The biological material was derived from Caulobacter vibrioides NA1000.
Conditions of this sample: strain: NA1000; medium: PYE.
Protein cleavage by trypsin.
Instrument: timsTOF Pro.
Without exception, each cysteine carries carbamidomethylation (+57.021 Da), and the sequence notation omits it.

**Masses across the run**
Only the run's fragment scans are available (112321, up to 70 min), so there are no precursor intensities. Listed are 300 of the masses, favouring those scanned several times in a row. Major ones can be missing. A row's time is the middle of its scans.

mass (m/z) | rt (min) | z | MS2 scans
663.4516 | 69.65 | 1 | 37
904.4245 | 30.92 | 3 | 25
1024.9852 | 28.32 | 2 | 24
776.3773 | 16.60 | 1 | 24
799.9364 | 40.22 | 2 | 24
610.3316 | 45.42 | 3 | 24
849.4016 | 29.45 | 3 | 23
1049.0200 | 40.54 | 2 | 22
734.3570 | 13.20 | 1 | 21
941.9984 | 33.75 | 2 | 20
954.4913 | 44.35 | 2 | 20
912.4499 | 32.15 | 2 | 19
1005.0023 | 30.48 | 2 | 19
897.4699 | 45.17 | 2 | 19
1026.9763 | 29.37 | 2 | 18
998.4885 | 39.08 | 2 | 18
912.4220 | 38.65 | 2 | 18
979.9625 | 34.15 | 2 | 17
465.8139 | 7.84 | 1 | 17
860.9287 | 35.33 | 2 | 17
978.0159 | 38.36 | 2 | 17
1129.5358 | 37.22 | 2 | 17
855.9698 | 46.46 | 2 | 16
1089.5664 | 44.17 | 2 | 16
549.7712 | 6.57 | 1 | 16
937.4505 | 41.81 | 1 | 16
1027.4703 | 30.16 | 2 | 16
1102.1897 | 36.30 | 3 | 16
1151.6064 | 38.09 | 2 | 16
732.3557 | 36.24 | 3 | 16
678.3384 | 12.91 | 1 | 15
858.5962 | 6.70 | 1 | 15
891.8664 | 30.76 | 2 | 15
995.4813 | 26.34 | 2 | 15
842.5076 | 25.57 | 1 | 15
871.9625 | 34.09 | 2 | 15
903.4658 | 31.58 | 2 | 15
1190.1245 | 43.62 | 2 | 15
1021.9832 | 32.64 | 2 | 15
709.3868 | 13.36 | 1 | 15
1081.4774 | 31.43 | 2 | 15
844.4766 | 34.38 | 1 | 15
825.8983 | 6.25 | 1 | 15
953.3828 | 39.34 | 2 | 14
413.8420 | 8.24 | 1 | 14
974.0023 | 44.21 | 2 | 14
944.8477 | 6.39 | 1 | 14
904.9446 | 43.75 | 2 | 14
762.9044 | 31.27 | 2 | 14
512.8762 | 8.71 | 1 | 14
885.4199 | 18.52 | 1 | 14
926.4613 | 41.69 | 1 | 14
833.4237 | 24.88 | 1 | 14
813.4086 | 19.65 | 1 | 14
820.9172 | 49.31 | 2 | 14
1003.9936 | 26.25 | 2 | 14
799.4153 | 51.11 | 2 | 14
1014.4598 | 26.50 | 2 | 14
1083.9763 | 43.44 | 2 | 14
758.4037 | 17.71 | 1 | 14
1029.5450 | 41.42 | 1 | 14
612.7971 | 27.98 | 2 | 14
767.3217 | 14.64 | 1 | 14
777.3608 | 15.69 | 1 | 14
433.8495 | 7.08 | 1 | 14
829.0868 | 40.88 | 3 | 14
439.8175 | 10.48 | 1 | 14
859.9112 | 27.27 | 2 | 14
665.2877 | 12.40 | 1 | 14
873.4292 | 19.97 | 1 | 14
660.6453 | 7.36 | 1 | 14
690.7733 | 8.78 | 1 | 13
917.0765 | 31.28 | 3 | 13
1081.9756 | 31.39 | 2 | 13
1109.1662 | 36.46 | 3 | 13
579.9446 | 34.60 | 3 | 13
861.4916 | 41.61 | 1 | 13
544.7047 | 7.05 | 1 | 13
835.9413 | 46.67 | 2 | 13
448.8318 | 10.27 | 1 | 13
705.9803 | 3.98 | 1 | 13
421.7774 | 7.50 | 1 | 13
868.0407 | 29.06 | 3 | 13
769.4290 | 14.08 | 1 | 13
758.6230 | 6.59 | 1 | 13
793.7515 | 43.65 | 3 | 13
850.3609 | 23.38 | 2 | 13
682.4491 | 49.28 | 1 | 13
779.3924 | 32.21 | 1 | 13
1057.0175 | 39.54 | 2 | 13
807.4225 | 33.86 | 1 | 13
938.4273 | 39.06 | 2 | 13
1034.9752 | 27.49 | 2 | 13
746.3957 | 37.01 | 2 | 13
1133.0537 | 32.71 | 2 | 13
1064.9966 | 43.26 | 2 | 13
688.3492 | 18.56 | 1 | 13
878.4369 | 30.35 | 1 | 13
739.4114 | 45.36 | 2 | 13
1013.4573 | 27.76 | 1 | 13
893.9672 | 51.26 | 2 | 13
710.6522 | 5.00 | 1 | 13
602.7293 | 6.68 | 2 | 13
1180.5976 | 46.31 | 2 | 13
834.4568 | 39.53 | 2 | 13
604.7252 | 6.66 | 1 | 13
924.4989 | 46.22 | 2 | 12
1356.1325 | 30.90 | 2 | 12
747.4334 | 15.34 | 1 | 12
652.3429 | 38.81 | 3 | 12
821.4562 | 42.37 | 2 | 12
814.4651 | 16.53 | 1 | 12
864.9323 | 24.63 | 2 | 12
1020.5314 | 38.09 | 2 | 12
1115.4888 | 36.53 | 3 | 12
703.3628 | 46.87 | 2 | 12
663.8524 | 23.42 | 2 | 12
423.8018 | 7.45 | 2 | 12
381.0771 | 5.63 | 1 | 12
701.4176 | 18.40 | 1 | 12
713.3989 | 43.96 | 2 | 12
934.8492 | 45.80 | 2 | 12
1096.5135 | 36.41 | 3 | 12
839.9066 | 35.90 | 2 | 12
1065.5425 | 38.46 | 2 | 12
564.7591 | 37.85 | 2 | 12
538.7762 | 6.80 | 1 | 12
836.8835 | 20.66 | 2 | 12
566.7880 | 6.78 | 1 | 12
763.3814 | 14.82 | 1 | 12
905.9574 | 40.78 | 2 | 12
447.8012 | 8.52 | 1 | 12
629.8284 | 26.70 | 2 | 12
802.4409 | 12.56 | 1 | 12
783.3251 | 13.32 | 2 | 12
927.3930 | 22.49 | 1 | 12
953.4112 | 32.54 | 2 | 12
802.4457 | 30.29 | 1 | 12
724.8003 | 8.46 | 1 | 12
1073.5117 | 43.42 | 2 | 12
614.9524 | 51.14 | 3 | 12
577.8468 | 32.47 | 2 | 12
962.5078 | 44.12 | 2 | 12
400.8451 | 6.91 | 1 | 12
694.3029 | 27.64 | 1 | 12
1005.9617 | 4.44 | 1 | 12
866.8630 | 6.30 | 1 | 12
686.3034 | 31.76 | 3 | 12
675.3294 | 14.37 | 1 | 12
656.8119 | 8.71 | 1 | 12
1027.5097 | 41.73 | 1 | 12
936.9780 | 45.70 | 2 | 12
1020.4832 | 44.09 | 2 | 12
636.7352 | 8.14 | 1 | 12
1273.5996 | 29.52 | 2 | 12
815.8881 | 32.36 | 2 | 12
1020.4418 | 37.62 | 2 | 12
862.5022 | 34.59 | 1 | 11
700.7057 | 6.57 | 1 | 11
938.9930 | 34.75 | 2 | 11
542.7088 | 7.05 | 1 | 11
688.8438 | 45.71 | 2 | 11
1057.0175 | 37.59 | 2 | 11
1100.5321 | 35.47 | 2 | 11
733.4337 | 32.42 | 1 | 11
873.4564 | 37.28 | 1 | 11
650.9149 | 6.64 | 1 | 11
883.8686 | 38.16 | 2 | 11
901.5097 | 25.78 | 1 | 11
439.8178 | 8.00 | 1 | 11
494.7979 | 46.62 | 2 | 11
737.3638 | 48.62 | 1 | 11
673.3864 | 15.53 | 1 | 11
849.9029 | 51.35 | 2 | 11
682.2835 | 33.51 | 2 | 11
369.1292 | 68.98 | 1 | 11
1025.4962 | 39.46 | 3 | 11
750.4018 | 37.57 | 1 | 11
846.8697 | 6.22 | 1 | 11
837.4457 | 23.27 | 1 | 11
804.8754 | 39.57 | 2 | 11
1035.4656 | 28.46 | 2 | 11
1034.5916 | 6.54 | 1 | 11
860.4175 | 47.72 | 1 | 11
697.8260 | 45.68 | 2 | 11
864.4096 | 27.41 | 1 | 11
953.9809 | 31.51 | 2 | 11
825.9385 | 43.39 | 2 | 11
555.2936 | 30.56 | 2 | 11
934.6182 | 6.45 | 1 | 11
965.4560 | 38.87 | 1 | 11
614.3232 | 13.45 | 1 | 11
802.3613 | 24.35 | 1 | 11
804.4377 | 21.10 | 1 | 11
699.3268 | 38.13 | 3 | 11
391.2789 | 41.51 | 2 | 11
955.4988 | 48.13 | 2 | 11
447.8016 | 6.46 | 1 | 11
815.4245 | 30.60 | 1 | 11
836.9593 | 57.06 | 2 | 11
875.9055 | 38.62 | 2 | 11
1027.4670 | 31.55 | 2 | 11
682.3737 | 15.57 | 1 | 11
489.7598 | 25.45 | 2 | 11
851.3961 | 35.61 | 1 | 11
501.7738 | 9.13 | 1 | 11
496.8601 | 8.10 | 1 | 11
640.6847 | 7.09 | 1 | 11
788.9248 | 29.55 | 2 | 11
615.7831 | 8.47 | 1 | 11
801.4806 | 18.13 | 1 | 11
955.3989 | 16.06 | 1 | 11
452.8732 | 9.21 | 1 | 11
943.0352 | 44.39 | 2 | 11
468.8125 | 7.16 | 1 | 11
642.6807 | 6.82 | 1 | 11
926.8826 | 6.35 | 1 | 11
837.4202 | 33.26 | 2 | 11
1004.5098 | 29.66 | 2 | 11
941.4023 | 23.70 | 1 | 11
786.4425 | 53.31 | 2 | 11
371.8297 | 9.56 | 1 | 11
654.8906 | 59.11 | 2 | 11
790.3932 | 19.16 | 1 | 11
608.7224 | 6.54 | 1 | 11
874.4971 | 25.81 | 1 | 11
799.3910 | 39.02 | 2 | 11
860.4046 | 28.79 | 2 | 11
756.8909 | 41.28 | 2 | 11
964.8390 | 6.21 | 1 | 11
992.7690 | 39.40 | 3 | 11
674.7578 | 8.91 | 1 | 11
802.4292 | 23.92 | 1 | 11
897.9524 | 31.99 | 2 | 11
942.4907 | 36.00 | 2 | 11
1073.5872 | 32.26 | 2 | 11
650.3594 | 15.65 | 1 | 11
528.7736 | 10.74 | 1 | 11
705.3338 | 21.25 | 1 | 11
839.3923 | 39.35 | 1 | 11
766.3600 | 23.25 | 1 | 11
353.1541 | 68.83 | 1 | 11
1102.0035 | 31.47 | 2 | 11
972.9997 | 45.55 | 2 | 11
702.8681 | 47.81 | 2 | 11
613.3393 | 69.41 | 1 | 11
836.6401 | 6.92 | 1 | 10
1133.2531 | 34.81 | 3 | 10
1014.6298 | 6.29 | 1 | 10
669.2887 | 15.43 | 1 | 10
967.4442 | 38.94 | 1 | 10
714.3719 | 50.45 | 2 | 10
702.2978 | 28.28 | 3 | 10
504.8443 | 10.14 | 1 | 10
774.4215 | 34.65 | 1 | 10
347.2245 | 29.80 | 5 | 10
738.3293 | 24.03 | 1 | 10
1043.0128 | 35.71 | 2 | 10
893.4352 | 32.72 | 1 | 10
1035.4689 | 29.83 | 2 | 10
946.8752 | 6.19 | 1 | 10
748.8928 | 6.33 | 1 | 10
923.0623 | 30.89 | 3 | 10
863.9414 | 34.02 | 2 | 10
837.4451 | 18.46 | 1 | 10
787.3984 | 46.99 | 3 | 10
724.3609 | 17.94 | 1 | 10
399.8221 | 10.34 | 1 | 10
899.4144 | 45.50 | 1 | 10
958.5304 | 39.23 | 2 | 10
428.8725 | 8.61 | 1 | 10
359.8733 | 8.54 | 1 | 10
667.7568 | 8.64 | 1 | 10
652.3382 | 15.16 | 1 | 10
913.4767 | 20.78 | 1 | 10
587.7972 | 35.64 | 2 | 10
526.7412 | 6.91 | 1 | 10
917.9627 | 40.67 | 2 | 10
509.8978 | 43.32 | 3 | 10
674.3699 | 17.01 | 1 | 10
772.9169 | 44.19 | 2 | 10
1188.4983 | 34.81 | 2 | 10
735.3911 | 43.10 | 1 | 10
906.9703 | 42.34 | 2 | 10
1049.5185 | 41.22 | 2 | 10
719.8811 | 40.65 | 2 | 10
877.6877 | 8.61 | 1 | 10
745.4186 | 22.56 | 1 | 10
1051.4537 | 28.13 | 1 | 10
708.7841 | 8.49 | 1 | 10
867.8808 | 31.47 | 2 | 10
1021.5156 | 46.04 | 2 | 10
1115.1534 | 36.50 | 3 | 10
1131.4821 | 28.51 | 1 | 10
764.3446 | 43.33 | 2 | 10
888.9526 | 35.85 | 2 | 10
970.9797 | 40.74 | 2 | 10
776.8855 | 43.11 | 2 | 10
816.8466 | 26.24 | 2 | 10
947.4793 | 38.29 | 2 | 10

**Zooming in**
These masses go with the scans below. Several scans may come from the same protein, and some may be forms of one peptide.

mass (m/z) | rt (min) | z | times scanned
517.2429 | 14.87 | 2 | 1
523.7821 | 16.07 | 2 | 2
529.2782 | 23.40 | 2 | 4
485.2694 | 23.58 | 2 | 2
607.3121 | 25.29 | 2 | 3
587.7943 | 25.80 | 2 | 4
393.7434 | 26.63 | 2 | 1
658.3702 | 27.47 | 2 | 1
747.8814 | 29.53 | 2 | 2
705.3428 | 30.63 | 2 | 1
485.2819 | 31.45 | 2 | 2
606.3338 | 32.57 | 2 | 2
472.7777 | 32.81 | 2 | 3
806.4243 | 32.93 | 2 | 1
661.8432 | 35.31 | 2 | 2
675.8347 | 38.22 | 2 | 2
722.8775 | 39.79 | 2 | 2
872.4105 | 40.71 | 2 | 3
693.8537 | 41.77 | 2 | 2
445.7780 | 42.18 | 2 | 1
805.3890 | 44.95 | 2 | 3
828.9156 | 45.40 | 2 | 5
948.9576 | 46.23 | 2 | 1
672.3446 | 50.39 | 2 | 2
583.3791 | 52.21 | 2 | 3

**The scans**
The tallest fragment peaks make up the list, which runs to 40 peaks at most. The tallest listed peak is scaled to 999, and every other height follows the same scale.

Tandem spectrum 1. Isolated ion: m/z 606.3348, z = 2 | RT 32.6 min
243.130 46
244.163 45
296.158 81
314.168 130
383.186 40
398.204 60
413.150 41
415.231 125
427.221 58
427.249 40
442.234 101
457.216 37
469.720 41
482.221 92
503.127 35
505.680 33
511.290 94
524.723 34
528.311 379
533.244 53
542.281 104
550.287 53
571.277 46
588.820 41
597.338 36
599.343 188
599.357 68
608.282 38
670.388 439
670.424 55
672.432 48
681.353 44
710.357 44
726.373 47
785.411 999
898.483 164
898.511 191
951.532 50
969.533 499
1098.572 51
Matched peaks: 243.130 [b2+], 244.163 [y2+], 296.158 [b3-H2O+], 314.168 [b3+], 398.204 [y4-NH3+], 415.231 [y4+], 427.249 [b4+], 511.290 [y5-NH3+], 528.311 [y5+], 542.281 [b5+], 597.338 [parent-H2O++], 599.357 [y6+], 670.388 [y7+], 785.411 [y8+], 898.511 [y9+], 951.532 [y10-H2O+], 969.533 [y10+], 1098.572 [y11+]
Proposed peptide: LEALDAALGNPK
Conf.: almost certain
Source protein: Phosphoglycerate kinase (pgk, B8H4J9)

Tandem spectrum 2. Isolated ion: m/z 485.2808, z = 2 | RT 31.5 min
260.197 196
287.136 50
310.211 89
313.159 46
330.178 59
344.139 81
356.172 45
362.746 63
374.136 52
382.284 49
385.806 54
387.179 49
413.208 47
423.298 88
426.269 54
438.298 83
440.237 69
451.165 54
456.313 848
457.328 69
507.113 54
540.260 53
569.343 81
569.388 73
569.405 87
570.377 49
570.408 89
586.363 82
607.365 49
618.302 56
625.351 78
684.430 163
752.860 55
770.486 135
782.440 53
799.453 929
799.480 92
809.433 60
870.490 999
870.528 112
Matched peaks: 260.197 [y2+], 310.211 [internal IPV], 423.298 [internal IPVL], 456.313 [y4+], 569.405 [y5+], 684.430 [y6+], 782.440 [y7-NH3+], 799.453 [y7+], 870.490 [y8+]
Proposed peptide: VADDIPVLK
Conf.: almost certain
Source protein: Methylmalonyl-CoA mutase (CCNA_02459, A0A0H3C9U4)

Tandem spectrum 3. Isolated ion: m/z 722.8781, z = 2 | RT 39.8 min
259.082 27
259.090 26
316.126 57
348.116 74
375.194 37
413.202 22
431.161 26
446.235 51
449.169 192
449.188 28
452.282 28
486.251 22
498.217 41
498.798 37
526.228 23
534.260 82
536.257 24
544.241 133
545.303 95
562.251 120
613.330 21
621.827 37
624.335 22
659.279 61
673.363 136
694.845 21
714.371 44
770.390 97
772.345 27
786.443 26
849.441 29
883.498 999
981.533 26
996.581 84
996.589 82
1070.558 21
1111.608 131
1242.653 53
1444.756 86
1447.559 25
Matched peaks: 375.194 [y3+], 431.161 [b4-H2O+], 446.235 [y4+], 449.169 [b4+], 452.282 [internal LPIQ], 498.798 [y9++], 534.260 [a5+], 544.241 [b5-H2O+], 545.303 [y5+], 562.251 [b5+], 621.827 [y11++], 673.363 [y6+], 714.371 [parent-NH3++], 786.443 [y7+], 883.498 [y8+], 996.581 [y9+], 1070.558 [b10+], 1111.608 [y10+], 1242.653 [y11+]
Proposed peptide: TTMDLPIQVAAER
Conf.: almost certain
Source protein: Multimodular transpeptidase-transglycosylase PbpX (pbpX, A0A0H3C6C5)

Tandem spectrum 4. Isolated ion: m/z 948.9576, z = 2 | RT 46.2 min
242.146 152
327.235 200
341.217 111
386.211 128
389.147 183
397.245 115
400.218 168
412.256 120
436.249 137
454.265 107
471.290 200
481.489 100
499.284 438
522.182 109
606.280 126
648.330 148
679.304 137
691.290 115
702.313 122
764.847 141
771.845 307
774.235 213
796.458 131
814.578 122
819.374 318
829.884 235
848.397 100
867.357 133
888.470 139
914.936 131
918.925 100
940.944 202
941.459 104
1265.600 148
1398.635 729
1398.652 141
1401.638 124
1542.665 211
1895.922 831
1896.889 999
Matched peaks: 242.146 [b3+], 341.217 [internal AVIG], 412.256 [b5+], 471.290 [a6+], 499.284 [b6+], 679.304 [y5+], 771.845 [y13++], 796.458 [b9+], 819.374 [y14-H2O++], 1398.635 [y11+], 1542.665 [y13+]
Proposed peptide: AAVIGSPSLQYMNQMMR
Conf.: highly likely
Source protein: Multimodular transpeptidase-transglycosylase PbpX (pbpX, A0A0H3C6C5)

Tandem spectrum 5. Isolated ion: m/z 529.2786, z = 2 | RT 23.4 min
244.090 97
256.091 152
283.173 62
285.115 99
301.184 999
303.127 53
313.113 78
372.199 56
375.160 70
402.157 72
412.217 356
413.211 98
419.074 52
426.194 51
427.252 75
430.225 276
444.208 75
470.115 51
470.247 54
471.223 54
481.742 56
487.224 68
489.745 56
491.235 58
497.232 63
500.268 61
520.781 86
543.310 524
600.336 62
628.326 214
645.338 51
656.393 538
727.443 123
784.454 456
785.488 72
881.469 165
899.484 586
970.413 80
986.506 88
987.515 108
Matched peaks: 244.090 [internal DGA], 256.091 [b3-H2O+], 283.173 [y3-H2O+], 301.184 [y3+], 313.113 [b4-H2O+], 402.157 [b5+], 412.217 [y4-H2O+], 427.252 [internal ALLE], 430.225 [y4+], 497.232 [b6-H2O+], 543.310 [y5+], 628.326 [b7+], 656.393 [y6+], 727.443 [y7+], 784.454 [y8+], 881.469 [y9-H2O+], 899.484 [y9+], 986.506 [y10+], 987.515 [y10+ M+1]
Proposed peptide: ASDGALLEPGK
Conf.: almost certain
Source protein: Protein-glutamate methylesterase/protein-glutamine glutaminase 1 (cheB1, O87717)

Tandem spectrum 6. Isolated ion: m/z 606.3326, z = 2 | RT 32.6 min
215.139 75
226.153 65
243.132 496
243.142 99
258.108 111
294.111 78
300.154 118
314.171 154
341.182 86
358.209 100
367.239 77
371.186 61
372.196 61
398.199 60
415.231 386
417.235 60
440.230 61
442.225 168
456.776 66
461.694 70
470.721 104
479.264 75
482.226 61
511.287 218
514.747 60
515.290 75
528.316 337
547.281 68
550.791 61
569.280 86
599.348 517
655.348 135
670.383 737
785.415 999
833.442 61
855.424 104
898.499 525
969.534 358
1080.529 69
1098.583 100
The same precursor as scan 1 and at about the same time. Recurring here: scan 1's y4+, y5+, y6+, y7+, y8+, y9+, y10+ and y11+.
Matched peaks: 215.139 [a2+], 226.153 [y2-H2O+], 243.132 [b2+], 258.108 [internal DAA], 300.154 [internal ALD], 314.171 [b3+], 341.182 [y3-NH3+], 358.209 [y3+], 398.199 [y4-NH3+], 415.231 [y4+], 511.287 [y5-NH3+], 528.316 [y5+], 599.348 [y6+], 670.383 [y7+], 785.415 [y8+], 898.499 [y9+], 969.534 [y10+], 1098.583 [y11+]
Proposed peptide: LEALDAALGNPK
Conf.: almost certain
Source protein: Phosphoglycerate kinase (pgk, B8H4J9)

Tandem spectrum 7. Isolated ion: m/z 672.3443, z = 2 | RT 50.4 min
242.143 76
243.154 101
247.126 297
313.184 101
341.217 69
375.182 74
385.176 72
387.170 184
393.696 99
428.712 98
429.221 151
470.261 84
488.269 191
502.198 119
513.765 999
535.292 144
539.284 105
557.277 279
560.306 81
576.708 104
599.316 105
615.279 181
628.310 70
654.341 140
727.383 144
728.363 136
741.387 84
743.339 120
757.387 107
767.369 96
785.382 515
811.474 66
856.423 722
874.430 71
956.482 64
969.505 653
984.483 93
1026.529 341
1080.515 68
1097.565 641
Matched peaks: 247.126 [y2+], 313.184 [internal ALGA], 341.217 [internal LGAV], 375.182 [y4+], 387.170 [internal PSMA], 470.261 [b4+], 488.269 [y5+], 654.341 [b6+], 757.387 [a7+], 767.369 [b7-H2O+], 785.382 [b7+], 856.423 [b8+], 874.430 [y9+], 969.505 [b9+], 1026.529 [b10+], 1097.565 [b11+]
Proposed peptide: IQLDPSMALGAVE
Conf.: almost certain
Source protein: Multimodular transpeptidase-transglycosylase PbpX (pbpX, A0A0H3C6C5)

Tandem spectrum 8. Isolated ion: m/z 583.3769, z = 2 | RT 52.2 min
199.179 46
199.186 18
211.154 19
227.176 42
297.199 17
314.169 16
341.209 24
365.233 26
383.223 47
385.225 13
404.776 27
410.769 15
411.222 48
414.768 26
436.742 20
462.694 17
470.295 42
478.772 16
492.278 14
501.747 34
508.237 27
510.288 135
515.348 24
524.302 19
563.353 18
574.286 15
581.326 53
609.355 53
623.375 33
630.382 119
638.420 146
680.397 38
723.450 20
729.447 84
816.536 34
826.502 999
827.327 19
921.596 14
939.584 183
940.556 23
Matched peaks: 199.179 [a2+], 227.176 [b2+], 314.169 [internal VDV], 365.233 [y7++], 411.222 [internal PVDV], 470.295 [y9++], 510.288 [internal PVDVV], 515.348 [y5+], 609.355 [internal PVDVVV], 630.382 [y6+], 729.447 [y7+], 826.502 [y8+], 939.584 [y9+]
Proposed peptide: LLLPVDVVVAK
Conf.: almost certain
Source protein: Phosphoglycerate kinase (pgk, B8H4J9)

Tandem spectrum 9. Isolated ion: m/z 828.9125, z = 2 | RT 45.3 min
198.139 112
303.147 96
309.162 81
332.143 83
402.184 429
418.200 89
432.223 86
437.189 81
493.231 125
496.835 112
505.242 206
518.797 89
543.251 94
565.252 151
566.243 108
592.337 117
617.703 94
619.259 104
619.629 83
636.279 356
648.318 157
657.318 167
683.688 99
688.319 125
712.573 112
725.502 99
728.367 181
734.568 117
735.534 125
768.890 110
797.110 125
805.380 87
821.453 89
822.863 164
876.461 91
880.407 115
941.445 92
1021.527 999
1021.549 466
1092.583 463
Matched peaks: 303.147 [a3+], 402.184 [b4+], 565.252 [b5+], 592.337 [y6+], 619.259 [b6-NH3+], 636.279 [b6+], 880.407 [b8+], 1021.549 [y10+], 1092.583 [y11+]
Proposed peptide: MAQAYAPFANGGFLAK
Conf.: more likely than not
Source protein: Multimodular transpeptidase-transglycosylase PbpX (pbpX, A0A0H3C6C5), if the peptide is right

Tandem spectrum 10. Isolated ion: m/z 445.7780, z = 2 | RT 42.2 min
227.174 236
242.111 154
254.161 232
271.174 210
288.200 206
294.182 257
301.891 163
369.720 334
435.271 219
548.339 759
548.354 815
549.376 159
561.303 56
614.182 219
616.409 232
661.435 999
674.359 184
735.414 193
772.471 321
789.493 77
Matched peaks: 227.174 [internal LL], 271.174 [y2-NH3+], 288.200 [y2+], 435.271 [y3+], 548.354 [y4+], 661.435 [y5+], 772.471 [y6-NH3+], 789.493 [y6+]
Proposed peptide: TQLLFLR
Conf.: almost certain
Source protein: tRNA uridine 5-carboxymethylaminomethyl modification enzyme MnmG (mnmG, B8GW33)

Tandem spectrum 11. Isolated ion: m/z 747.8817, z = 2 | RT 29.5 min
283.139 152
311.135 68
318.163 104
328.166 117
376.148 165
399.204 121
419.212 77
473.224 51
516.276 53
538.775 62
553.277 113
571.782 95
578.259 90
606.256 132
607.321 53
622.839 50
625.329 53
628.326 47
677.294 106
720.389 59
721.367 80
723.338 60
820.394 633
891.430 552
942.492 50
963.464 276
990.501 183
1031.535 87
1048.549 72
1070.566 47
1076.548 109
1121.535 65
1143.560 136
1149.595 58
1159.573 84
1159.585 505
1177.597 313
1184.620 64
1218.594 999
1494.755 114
Matched peaks: 283.139 [a2+], 311.135 [b2+], 318.163 [y3+], 419.212 [y4+], 473.224 [b8-H2O++], 538.775 [b9++], 553.277 [b4+], 625.329 [internal PANQLT], 721.367 [b6+], 942.492 [y9+], 963.464 [b8+], 1048.549 [a9+], 1070.566 [y10+], 1076.548 [b9+], 1149.595 [a10+], 1159.585 [b10-H2O+], 1177.597 [b10+], 1184.620 [y11+], 1494.755 [parent+]
Proposed peptide: YFNKPANQLTIGE
Conf.: almost certain
Source protein: Multimodular transpeptidase-transglycosylase PbpX (pbpX, A0A0H3C6C5)

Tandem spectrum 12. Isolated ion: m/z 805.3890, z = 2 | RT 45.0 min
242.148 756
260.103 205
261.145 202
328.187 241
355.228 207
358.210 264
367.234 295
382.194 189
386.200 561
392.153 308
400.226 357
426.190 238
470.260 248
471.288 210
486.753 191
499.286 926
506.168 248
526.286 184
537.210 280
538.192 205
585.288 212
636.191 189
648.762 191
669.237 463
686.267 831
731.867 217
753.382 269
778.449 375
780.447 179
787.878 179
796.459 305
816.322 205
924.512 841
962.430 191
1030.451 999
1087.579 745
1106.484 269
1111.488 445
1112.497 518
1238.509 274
Compared with scan 4, the neutral mass is about 287.14 Da lighter. Recurring here: scan 4's b3+, b6+ and b9+. Shifted by that mass: scan 4's y11+ to 1111.488 (y9+ here).
Matched peaks: 242.148 [b3+], 260.103 [y2-H2O+], 355.228 [b4+], 392.153 [y3+], 471.288 [a6+], 499.286 [b6+], 506.168 [y4-NH3+], 537.210 [internal QYMN], 669.237 [y5-NH3+], 686.267 [y5+], 778.449 [b9-H2O+], 796.459 [b9+], 924.512 [b10+], 1087.579 [b11+], 1111.488 [y9+], 1112.497 [y9+ M+1], 1238.509 [y11-NH3+]
Proposed peptide: AAVIGSPSLQYMNQM
Conf.: almost certain
Source protein: Multimodular transpeptidase-transglycosylase PbpX (pbpX, A0A0H3C6C5)

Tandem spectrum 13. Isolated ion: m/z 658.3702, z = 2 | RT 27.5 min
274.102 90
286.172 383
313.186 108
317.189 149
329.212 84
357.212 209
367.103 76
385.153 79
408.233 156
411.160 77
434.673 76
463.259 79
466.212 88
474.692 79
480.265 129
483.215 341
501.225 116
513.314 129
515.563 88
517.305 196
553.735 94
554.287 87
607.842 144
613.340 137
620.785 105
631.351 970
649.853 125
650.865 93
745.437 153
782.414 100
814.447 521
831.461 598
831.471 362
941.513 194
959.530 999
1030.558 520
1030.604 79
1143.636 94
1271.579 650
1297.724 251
Matched peaks: 286.172 [b3+], 313.186 [internal LAQ], 317.189 [y3+], 357.212 [b4+], 480.265 [y9++], 517.305 [y5+], 554.287 [b6-H2O+], 607.842 [y12++], 613.340 [y6-H2O+], 631.351 [y6+], 649.853 [parent-NH3++], 782.414 [b8-NH3+], 814.447 [y8-NH3+], 831.471 [y8+], 941.513 [y9-H2O+], 959.530 [y9+], 1030.558 [y10+], 1143.636 [y11+]
Proposed peptide: TALAQSINTVAAR
Conf.: almost certain
Source protein: Multimodular transpeptidase-transglycosylase PbpX (pbpX, A0A0H3C6C5)

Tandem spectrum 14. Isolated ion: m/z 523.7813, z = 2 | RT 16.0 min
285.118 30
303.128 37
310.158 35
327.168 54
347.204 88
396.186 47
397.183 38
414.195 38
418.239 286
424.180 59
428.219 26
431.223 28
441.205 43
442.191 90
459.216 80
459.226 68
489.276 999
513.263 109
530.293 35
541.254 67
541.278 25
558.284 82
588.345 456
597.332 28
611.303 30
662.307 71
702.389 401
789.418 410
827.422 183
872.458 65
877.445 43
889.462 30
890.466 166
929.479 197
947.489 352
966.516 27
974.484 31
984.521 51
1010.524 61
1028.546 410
Matched peaks: 285.118 [internal TSN-H2O], 303.128 [internal TSN], 327.168 [b4-H2O+], 347.204 [y3+], 418.239 [y4+], 431.223 [a5+], 441.205 [b5-H2O+], 442.191 [b5-NH3+], 459.216 [b5+], 489.276 [y5+], 530.293 [a6+], 541.254 [b6-NH3+], 558.284 [b6+], 588.345 [y6+], 702.389 [y7+], 789.418 [y8+], 890.466 [y9+], 929.479 [y10-H2O+], 947.489 [y10+]
Proposed peptide: VGTSNVAATAR
Conf.: almost certain
Source protein: Multimodular transpeptidase-transglycosylase PbpX (pbpX, A0A0H3C6C5)

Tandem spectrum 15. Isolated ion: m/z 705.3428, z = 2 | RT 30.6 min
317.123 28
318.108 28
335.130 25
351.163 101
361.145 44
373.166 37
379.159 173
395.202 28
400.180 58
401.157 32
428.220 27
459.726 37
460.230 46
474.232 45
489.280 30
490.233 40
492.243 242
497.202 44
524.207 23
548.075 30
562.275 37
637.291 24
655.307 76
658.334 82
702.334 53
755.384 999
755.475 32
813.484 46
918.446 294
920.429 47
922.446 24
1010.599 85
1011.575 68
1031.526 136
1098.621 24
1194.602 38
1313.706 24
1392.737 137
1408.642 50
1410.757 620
Matched peaks: 351.163 [a3+], 361.145 [b3-H2O+], 379.159 [b3+], 459.726 [y8++], 474.232 [b4-H2O+], 492.243 [b4+], 637.291 [b5-H2O+], 655.307 [b5+], 658.334 [y6+], 755.384 [y7+], 918.446 [y8+], 1031.526 [y9+], 1194.602 [y10+]
Proposed peptide: NTYIYPPAPSMR
Conf.: highly likely
Source protein: Methylmalonyl-CoA mutase (CCNA_02459, A0A0H3C9U4)

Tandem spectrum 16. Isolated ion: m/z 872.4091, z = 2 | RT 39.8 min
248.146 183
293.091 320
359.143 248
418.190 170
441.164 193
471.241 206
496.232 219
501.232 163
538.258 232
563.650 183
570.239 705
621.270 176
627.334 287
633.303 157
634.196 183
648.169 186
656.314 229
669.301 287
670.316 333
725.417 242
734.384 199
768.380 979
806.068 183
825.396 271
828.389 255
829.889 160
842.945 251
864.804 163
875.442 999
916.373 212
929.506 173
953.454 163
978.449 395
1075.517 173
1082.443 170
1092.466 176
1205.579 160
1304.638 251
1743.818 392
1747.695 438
Matched peaks: 538.258 [y11++], 570.239 [b5+], 669.301 [b6+], 768.380 [b7+], 825.396 [b8+], 953.454 [b10+], 1075.517 [y11+], 1743.818 [parent+]
Proposed peptide: DPDIEVVGGAGDPFEAR
Conf.: highly likely
Source protein: Protein-glutamate methylesterase/protein-glutamine glutaminase 1 (cheB1, O87717)

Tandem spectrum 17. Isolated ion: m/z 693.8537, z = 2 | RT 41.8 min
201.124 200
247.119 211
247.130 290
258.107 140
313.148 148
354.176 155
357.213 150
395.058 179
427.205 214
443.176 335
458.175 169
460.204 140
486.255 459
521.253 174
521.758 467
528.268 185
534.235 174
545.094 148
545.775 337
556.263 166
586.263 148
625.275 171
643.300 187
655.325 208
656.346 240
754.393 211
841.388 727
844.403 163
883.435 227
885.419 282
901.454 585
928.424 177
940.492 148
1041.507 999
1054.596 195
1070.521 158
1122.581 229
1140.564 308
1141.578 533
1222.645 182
Matched peaks: 201.124 [b2+], 247.130 [y2+], 357.213 [b4+], 443.176 [internal PTED], 486.255 [b5+], 556.263 [internal PTEDL], 655.325 [internal PTEDLV], 883.435 [y8-H2O+], 901.454 [y8+], 928.424 [b9+], 1041.507 [b10+], 1122.581 [b11-H2O+], 1140.564 [b11+]
Proposed peptide: SLVGEPTEDLVVE
Conf.: almost certain
Source protein: Multimodular transpeptidase-transglycosylase PbpX (pbpX, A0A0H3C6C5)

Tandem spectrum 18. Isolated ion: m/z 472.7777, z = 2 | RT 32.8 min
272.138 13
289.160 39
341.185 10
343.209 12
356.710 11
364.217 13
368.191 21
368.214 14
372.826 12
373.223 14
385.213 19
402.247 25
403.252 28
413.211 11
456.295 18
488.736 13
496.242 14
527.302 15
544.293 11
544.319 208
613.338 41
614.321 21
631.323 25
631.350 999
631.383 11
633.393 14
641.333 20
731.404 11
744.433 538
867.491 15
Matched peaks: 272.138 [y2-NH3+], 289.160 [y2+], 402.247 [y3+], 544.319 [y5+], 613.338 [y6-H2O+], 614.321 [y6-NH3+], 631.350 [y6+], 744.433 [y7+]
Proposed peptide: SLISAALNR
Conf.: almost certain
Source protein: Protein-glutamate methylesterase/protein-glutamine glutaminase 1 (cheB1, O87717)

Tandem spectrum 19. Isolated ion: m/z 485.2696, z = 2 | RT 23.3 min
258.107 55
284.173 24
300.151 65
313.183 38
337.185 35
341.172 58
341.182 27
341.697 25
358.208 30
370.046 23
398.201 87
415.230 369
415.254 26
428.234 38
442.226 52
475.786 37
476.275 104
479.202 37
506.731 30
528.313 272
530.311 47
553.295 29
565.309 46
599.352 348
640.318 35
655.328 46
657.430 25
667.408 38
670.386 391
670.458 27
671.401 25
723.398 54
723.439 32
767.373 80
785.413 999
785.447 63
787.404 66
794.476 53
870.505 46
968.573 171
Against scan 6, the neutral mass is about 242.13 Da lighter. The peaks in common include that scan's y3+, y4+, y5+, y6+, y7+ and y8+.
Matched peaks: 258.107 [internal DAA], 300.151 [b3+], 341.182 [y3-NH3+], 358.208 [y3+], 398.201 [y4-NH3+], 415.230 [y4+], 442.226 [b5+], 528.313 [y5+], 599.352 [y6+], 670.386 [y7+], 785.413 [y8+]
Proposed peptide: ALDAALGNPK
Conf.: almost certain
Source protein: Phosphoglycerate kinase (pgk, B8H4J9)

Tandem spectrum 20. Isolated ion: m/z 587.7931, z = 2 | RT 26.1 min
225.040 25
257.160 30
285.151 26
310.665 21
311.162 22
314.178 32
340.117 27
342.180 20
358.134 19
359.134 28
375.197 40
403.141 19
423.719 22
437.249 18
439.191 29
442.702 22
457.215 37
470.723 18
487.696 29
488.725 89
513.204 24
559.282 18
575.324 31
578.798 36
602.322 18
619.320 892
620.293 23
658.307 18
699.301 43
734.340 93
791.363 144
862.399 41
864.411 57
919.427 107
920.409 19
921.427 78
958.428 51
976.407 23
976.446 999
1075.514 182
Matched peaks: 375.197 [y3+], 488.725 [y10++], 578.798 [parent-H2O++], 619.320 [y5+], 734.340 [y6+], 791.363 [y7+], 862.399 [y8+], 919.427 [y9+], 958.428 [y10-H2O+], 976.446 [y10+], 1075.514 [y11+]
Proposed peptide: VVGGAGDPFEAR
Conf.: almost certain
Source protein: Protein-glutamate methylesterase/protein-glutamine glutaminase 1 (cheB1, O87717)

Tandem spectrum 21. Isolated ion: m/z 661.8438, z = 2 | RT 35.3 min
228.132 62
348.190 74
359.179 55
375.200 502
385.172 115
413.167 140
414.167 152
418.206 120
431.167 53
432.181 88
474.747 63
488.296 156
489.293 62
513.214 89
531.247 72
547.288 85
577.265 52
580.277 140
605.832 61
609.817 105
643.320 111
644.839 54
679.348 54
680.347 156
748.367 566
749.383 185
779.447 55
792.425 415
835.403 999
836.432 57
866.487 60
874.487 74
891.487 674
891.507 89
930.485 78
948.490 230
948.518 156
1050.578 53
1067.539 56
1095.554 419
Matched peaks: 228.132 [b2+], 348.190 [internal FLS], 375.200 [b3+], 418.206 [y7++], 474.747 [y8++], 488.296 [b4+], 580.277 [y4+], 748.367 [y6+], 835.403 [y7+], 930.485 [y8-H2O+], 948.490 [y8+], 1095.554 [y9+]
Proposed peptide: NLFLSPAQNYR
Conf.: almost certain
Source protein: Multimodular transpeptidase-transglycosylase PbpX (pbpX, A0A0H3C6C5)

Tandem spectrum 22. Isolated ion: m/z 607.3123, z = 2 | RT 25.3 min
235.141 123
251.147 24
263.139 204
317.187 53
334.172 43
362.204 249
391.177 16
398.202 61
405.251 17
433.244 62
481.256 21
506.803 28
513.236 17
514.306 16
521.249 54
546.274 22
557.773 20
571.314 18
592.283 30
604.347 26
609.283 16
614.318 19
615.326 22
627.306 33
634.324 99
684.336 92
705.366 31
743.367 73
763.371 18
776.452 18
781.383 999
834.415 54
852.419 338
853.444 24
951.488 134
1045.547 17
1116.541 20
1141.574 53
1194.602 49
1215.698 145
Matched peaks: 235.141 [a2+], 263.139 [b2+], 362.204 [b3+], 398.202 [y3+], 405.251 [a4+], 433.244 [b4+], 521.249 [internal PGGATH], 627.306 [y6+], 684.336 [y7+], 763.371 [y8-H2O+], 781.383 [y8+], 834.415 [y9-H2O+], 852.419 [y9+], 951.488 [y10+]
Proposed peptide: VYVAPGGATHLE
Conf.: almost certain
Source protein: Protein-glutamate methylesterase/protein-glutamine glutaminase 1 (cheB1, O87717)

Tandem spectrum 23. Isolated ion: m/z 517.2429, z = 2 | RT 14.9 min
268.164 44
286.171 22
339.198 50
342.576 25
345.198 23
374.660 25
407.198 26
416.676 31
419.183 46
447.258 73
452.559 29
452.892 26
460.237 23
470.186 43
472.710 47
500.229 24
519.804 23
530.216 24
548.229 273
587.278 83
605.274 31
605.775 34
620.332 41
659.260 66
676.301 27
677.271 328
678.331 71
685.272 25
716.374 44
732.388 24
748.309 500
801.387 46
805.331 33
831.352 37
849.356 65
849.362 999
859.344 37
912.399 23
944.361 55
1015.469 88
Matched peaks: 268.164 [b3-H2O+], 339.198 [b4-H2O+], 374.660 [y6++], 419.183 [y3+], 530.216 [y4-H2O+], 548.229 [y4+], 659.260 [y5-H2O+], 677.271 [y5+], 748.309 [y6+], 831.352 [y7-H2O+], 849.356 [y7+]
Proposed peptide: AITAEERDE
Conf.: almost certain
Source protein: Multimodular transpeptidase-transglycosylase PbpX (pbpX, A0A0H3C6C5)

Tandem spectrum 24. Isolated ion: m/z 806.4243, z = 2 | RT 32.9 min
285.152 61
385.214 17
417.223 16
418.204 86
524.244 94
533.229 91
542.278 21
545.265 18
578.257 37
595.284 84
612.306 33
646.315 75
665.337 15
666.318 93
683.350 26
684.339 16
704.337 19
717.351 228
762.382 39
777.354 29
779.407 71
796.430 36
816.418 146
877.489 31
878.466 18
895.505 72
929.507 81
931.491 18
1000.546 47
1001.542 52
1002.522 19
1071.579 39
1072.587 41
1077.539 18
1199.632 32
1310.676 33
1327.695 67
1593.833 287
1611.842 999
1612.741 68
Matched peaks: 285.152 [b3+], 418.204 [y4+], 524.244 [b5-NH3+], 533.229 [y5+], 595.284 [b6-NH3+], 612.306 [b6+], 646.315 [y6+], 665.337 [b7-H2O+], 666.318 [b7-NH3+], 683.350 [b7+], 717.351 [y7+], 779.407 [b8-NH3+], 796.430 [b8+], 816.418 [y8+], 877.489 [b9-H2O+], 878.466 [b9-NH3+], 895.505 [b9+], 929.507 [y9+], 1000.546 [y10+], 1001.542 [y10+ M+1], 1071.579 [y11+], 1072.587 [y11+ M+1], 1199.632 [y12+], 1310.676 [y13-NH3+], 1327.695 [y13+], 1611.842 [parent+]
Proposed peptide: QGVQQAALVAIDGEGR
Conf.: almost certain
Source protein: Multimodular transpeptidase-transglycosylase PbpX (pbpX, A0A0H3C6C5)

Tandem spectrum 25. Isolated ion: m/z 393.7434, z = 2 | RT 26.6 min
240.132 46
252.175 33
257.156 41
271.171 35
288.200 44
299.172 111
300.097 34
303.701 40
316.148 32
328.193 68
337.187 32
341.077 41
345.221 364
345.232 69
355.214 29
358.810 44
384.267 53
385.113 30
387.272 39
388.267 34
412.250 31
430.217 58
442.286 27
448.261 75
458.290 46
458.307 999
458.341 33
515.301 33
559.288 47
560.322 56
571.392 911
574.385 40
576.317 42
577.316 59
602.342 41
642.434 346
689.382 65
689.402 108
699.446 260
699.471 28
Matched peaks: 257.156 [y2-NH3+], 328.193 [y3-NH3+], 345.221 [y3+], 458.307 [y4+], 571.392 [y5+], 642.434 [y6+], 699.446 [y7+]
Proposed peptide: SGALLAVR
Conf.: almost certain
Source protein: Multimodular transpeptidase-transglycosylase PbpX (pbpX, A0A0H3C6C5)

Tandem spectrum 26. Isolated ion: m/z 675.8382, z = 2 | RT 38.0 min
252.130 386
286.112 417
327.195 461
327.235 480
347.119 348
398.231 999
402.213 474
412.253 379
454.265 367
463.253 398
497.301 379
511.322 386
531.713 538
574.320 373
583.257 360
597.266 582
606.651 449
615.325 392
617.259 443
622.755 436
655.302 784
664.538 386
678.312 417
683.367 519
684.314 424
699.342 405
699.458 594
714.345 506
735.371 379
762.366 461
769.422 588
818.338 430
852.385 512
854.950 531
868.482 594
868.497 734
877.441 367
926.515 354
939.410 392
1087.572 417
Matched peaks: 412.253 [b5+], 683.367 [b8+], 852.385 [y7+], 939.410 [y8+], 1087.572 [b11+]
Proposed peptide: AAVIGSPSLQYMN
Conf.: more likely than not
Source protein: Multimodular transpeptidase-transglycosylase PbpX (pbpX, A0A0H3C6C5), if the peptide is right

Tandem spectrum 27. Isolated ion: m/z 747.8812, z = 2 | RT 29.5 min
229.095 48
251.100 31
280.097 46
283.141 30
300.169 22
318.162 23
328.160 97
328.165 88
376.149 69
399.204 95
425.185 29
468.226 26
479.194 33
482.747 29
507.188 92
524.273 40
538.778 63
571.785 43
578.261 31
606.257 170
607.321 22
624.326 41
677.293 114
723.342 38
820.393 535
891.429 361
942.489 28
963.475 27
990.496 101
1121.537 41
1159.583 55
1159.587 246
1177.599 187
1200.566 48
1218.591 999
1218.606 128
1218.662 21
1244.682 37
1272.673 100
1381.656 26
Same precursor as scan 11 and at about the same time. Shared peaks include that scan's b8+, b9++, b10+, y3+ and y9+.
Matched peaks: 283.141 [a2+], 318.162 [y3+], 425.185 [b3+], 538.778 [b9++], 942.489 [y9+], 963.475 [b8+], 1159.587 [b10-H2O+], 1177.599 [b10+], 1272.673 [b11-H2O+]
Proposed peptide: YFNKPANQLTIGE
Conf.: highly likely
Source protein: Multimodular transpeptidase-transglycosylase PbpX (pbpX, A0A0H3C6C5)

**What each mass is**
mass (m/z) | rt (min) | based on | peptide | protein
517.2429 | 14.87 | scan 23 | AITAEERDE | pbpX
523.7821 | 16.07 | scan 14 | VGTSNVAATAR | pbpX
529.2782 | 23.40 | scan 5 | ASDGALLEPGK | cheB1
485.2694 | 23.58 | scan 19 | ALDAALGNPK | pgk
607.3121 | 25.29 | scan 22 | VYVAPGGATHLE | cheB1
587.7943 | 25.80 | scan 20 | VVGGAGDPFEAR | cheB1
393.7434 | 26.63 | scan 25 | SGALLAVR | pbpX
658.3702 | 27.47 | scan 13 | TALAQSINTVAAR | pbpX
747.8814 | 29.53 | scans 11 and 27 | YFNKPANQLTIGE | pbpX
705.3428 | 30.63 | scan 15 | NTYIYPPAPSMR | Methylmalonyl-CoA mutase (A0A0H3C9U4)
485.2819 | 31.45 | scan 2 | VADDIPVLK | Methylmalonyl-CoA mutase (A0A0H3C9U4)
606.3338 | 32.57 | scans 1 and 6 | LEALDAALGNPK | pgk
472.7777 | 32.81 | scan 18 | SLISAALNR | cheB1
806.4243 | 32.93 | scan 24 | QGVQQAALVAIDGEGR | pbpX
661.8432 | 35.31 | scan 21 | NLFLSPAQNYR | pbpX
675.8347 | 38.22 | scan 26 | AAVIGSPSLQYMN (uncertain) | pbpX, if the peptide is right
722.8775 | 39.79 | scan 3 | TTMDLPIQVAAER | pbpX
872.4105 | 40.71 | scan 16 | DPDIEVVGGAGDPFEAR | cheB1
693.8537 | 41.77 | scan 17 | SLVGEPTEDLVVE | pbpX
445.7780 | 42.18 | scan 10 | TQLLFLR | mnmG
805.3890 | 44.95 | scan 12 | AAVIGSPSLQYMNQM | pbpX
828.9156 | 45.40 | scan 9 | MAQAYAPFANGGFLAK (uncertain) | pbpX, if the peptide is right
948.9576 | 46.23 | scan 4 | AAVIGSPSLQYMNQMMR | pbpX
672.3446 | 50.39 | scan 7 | IQLDPSMALGAVE | pbpX
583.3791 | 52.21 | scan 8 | LLLPVDVVVAK | pgk

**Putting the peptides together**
- Scans 1, 6, 8 and 19: 3 peptides of Phosphoglycerate kinase (pgk, B8H4J9). These scans cover residues 175-186 and 260-270 of its 396 residues.
- Scans 2 and 15: 2 peptides of Methylmalonyl-CoA mutase (CCNA_02459, A0A0H3C9U4). These scans cover residues 196-207 and 463-471 of its 714 residues.
- Scans 3, 4, 7, 11, 12, 13, 14, 17, 21, 23, 24, 25 and 27: 12 peptides of Multimodular transpeptidase-transglycosylase PbpX (pbpX, A0A0H3C6C5). These scans cover residues 69-76, 143-153, 198-210, 249-257, 287-312, 324-339, 414-426, 431-441, 449-461 and 508-524 of its 653 residues. Scans 9 and 26 may belong here too.
- Scans 5, 16, 18, 20 and 22: 5 peptides of Protein-glutamate methylesterase/protein-glutamine glutaminase 1 (cheB1, O87717). These scans cover residues 17-42 and 213-235 of its 344 residues.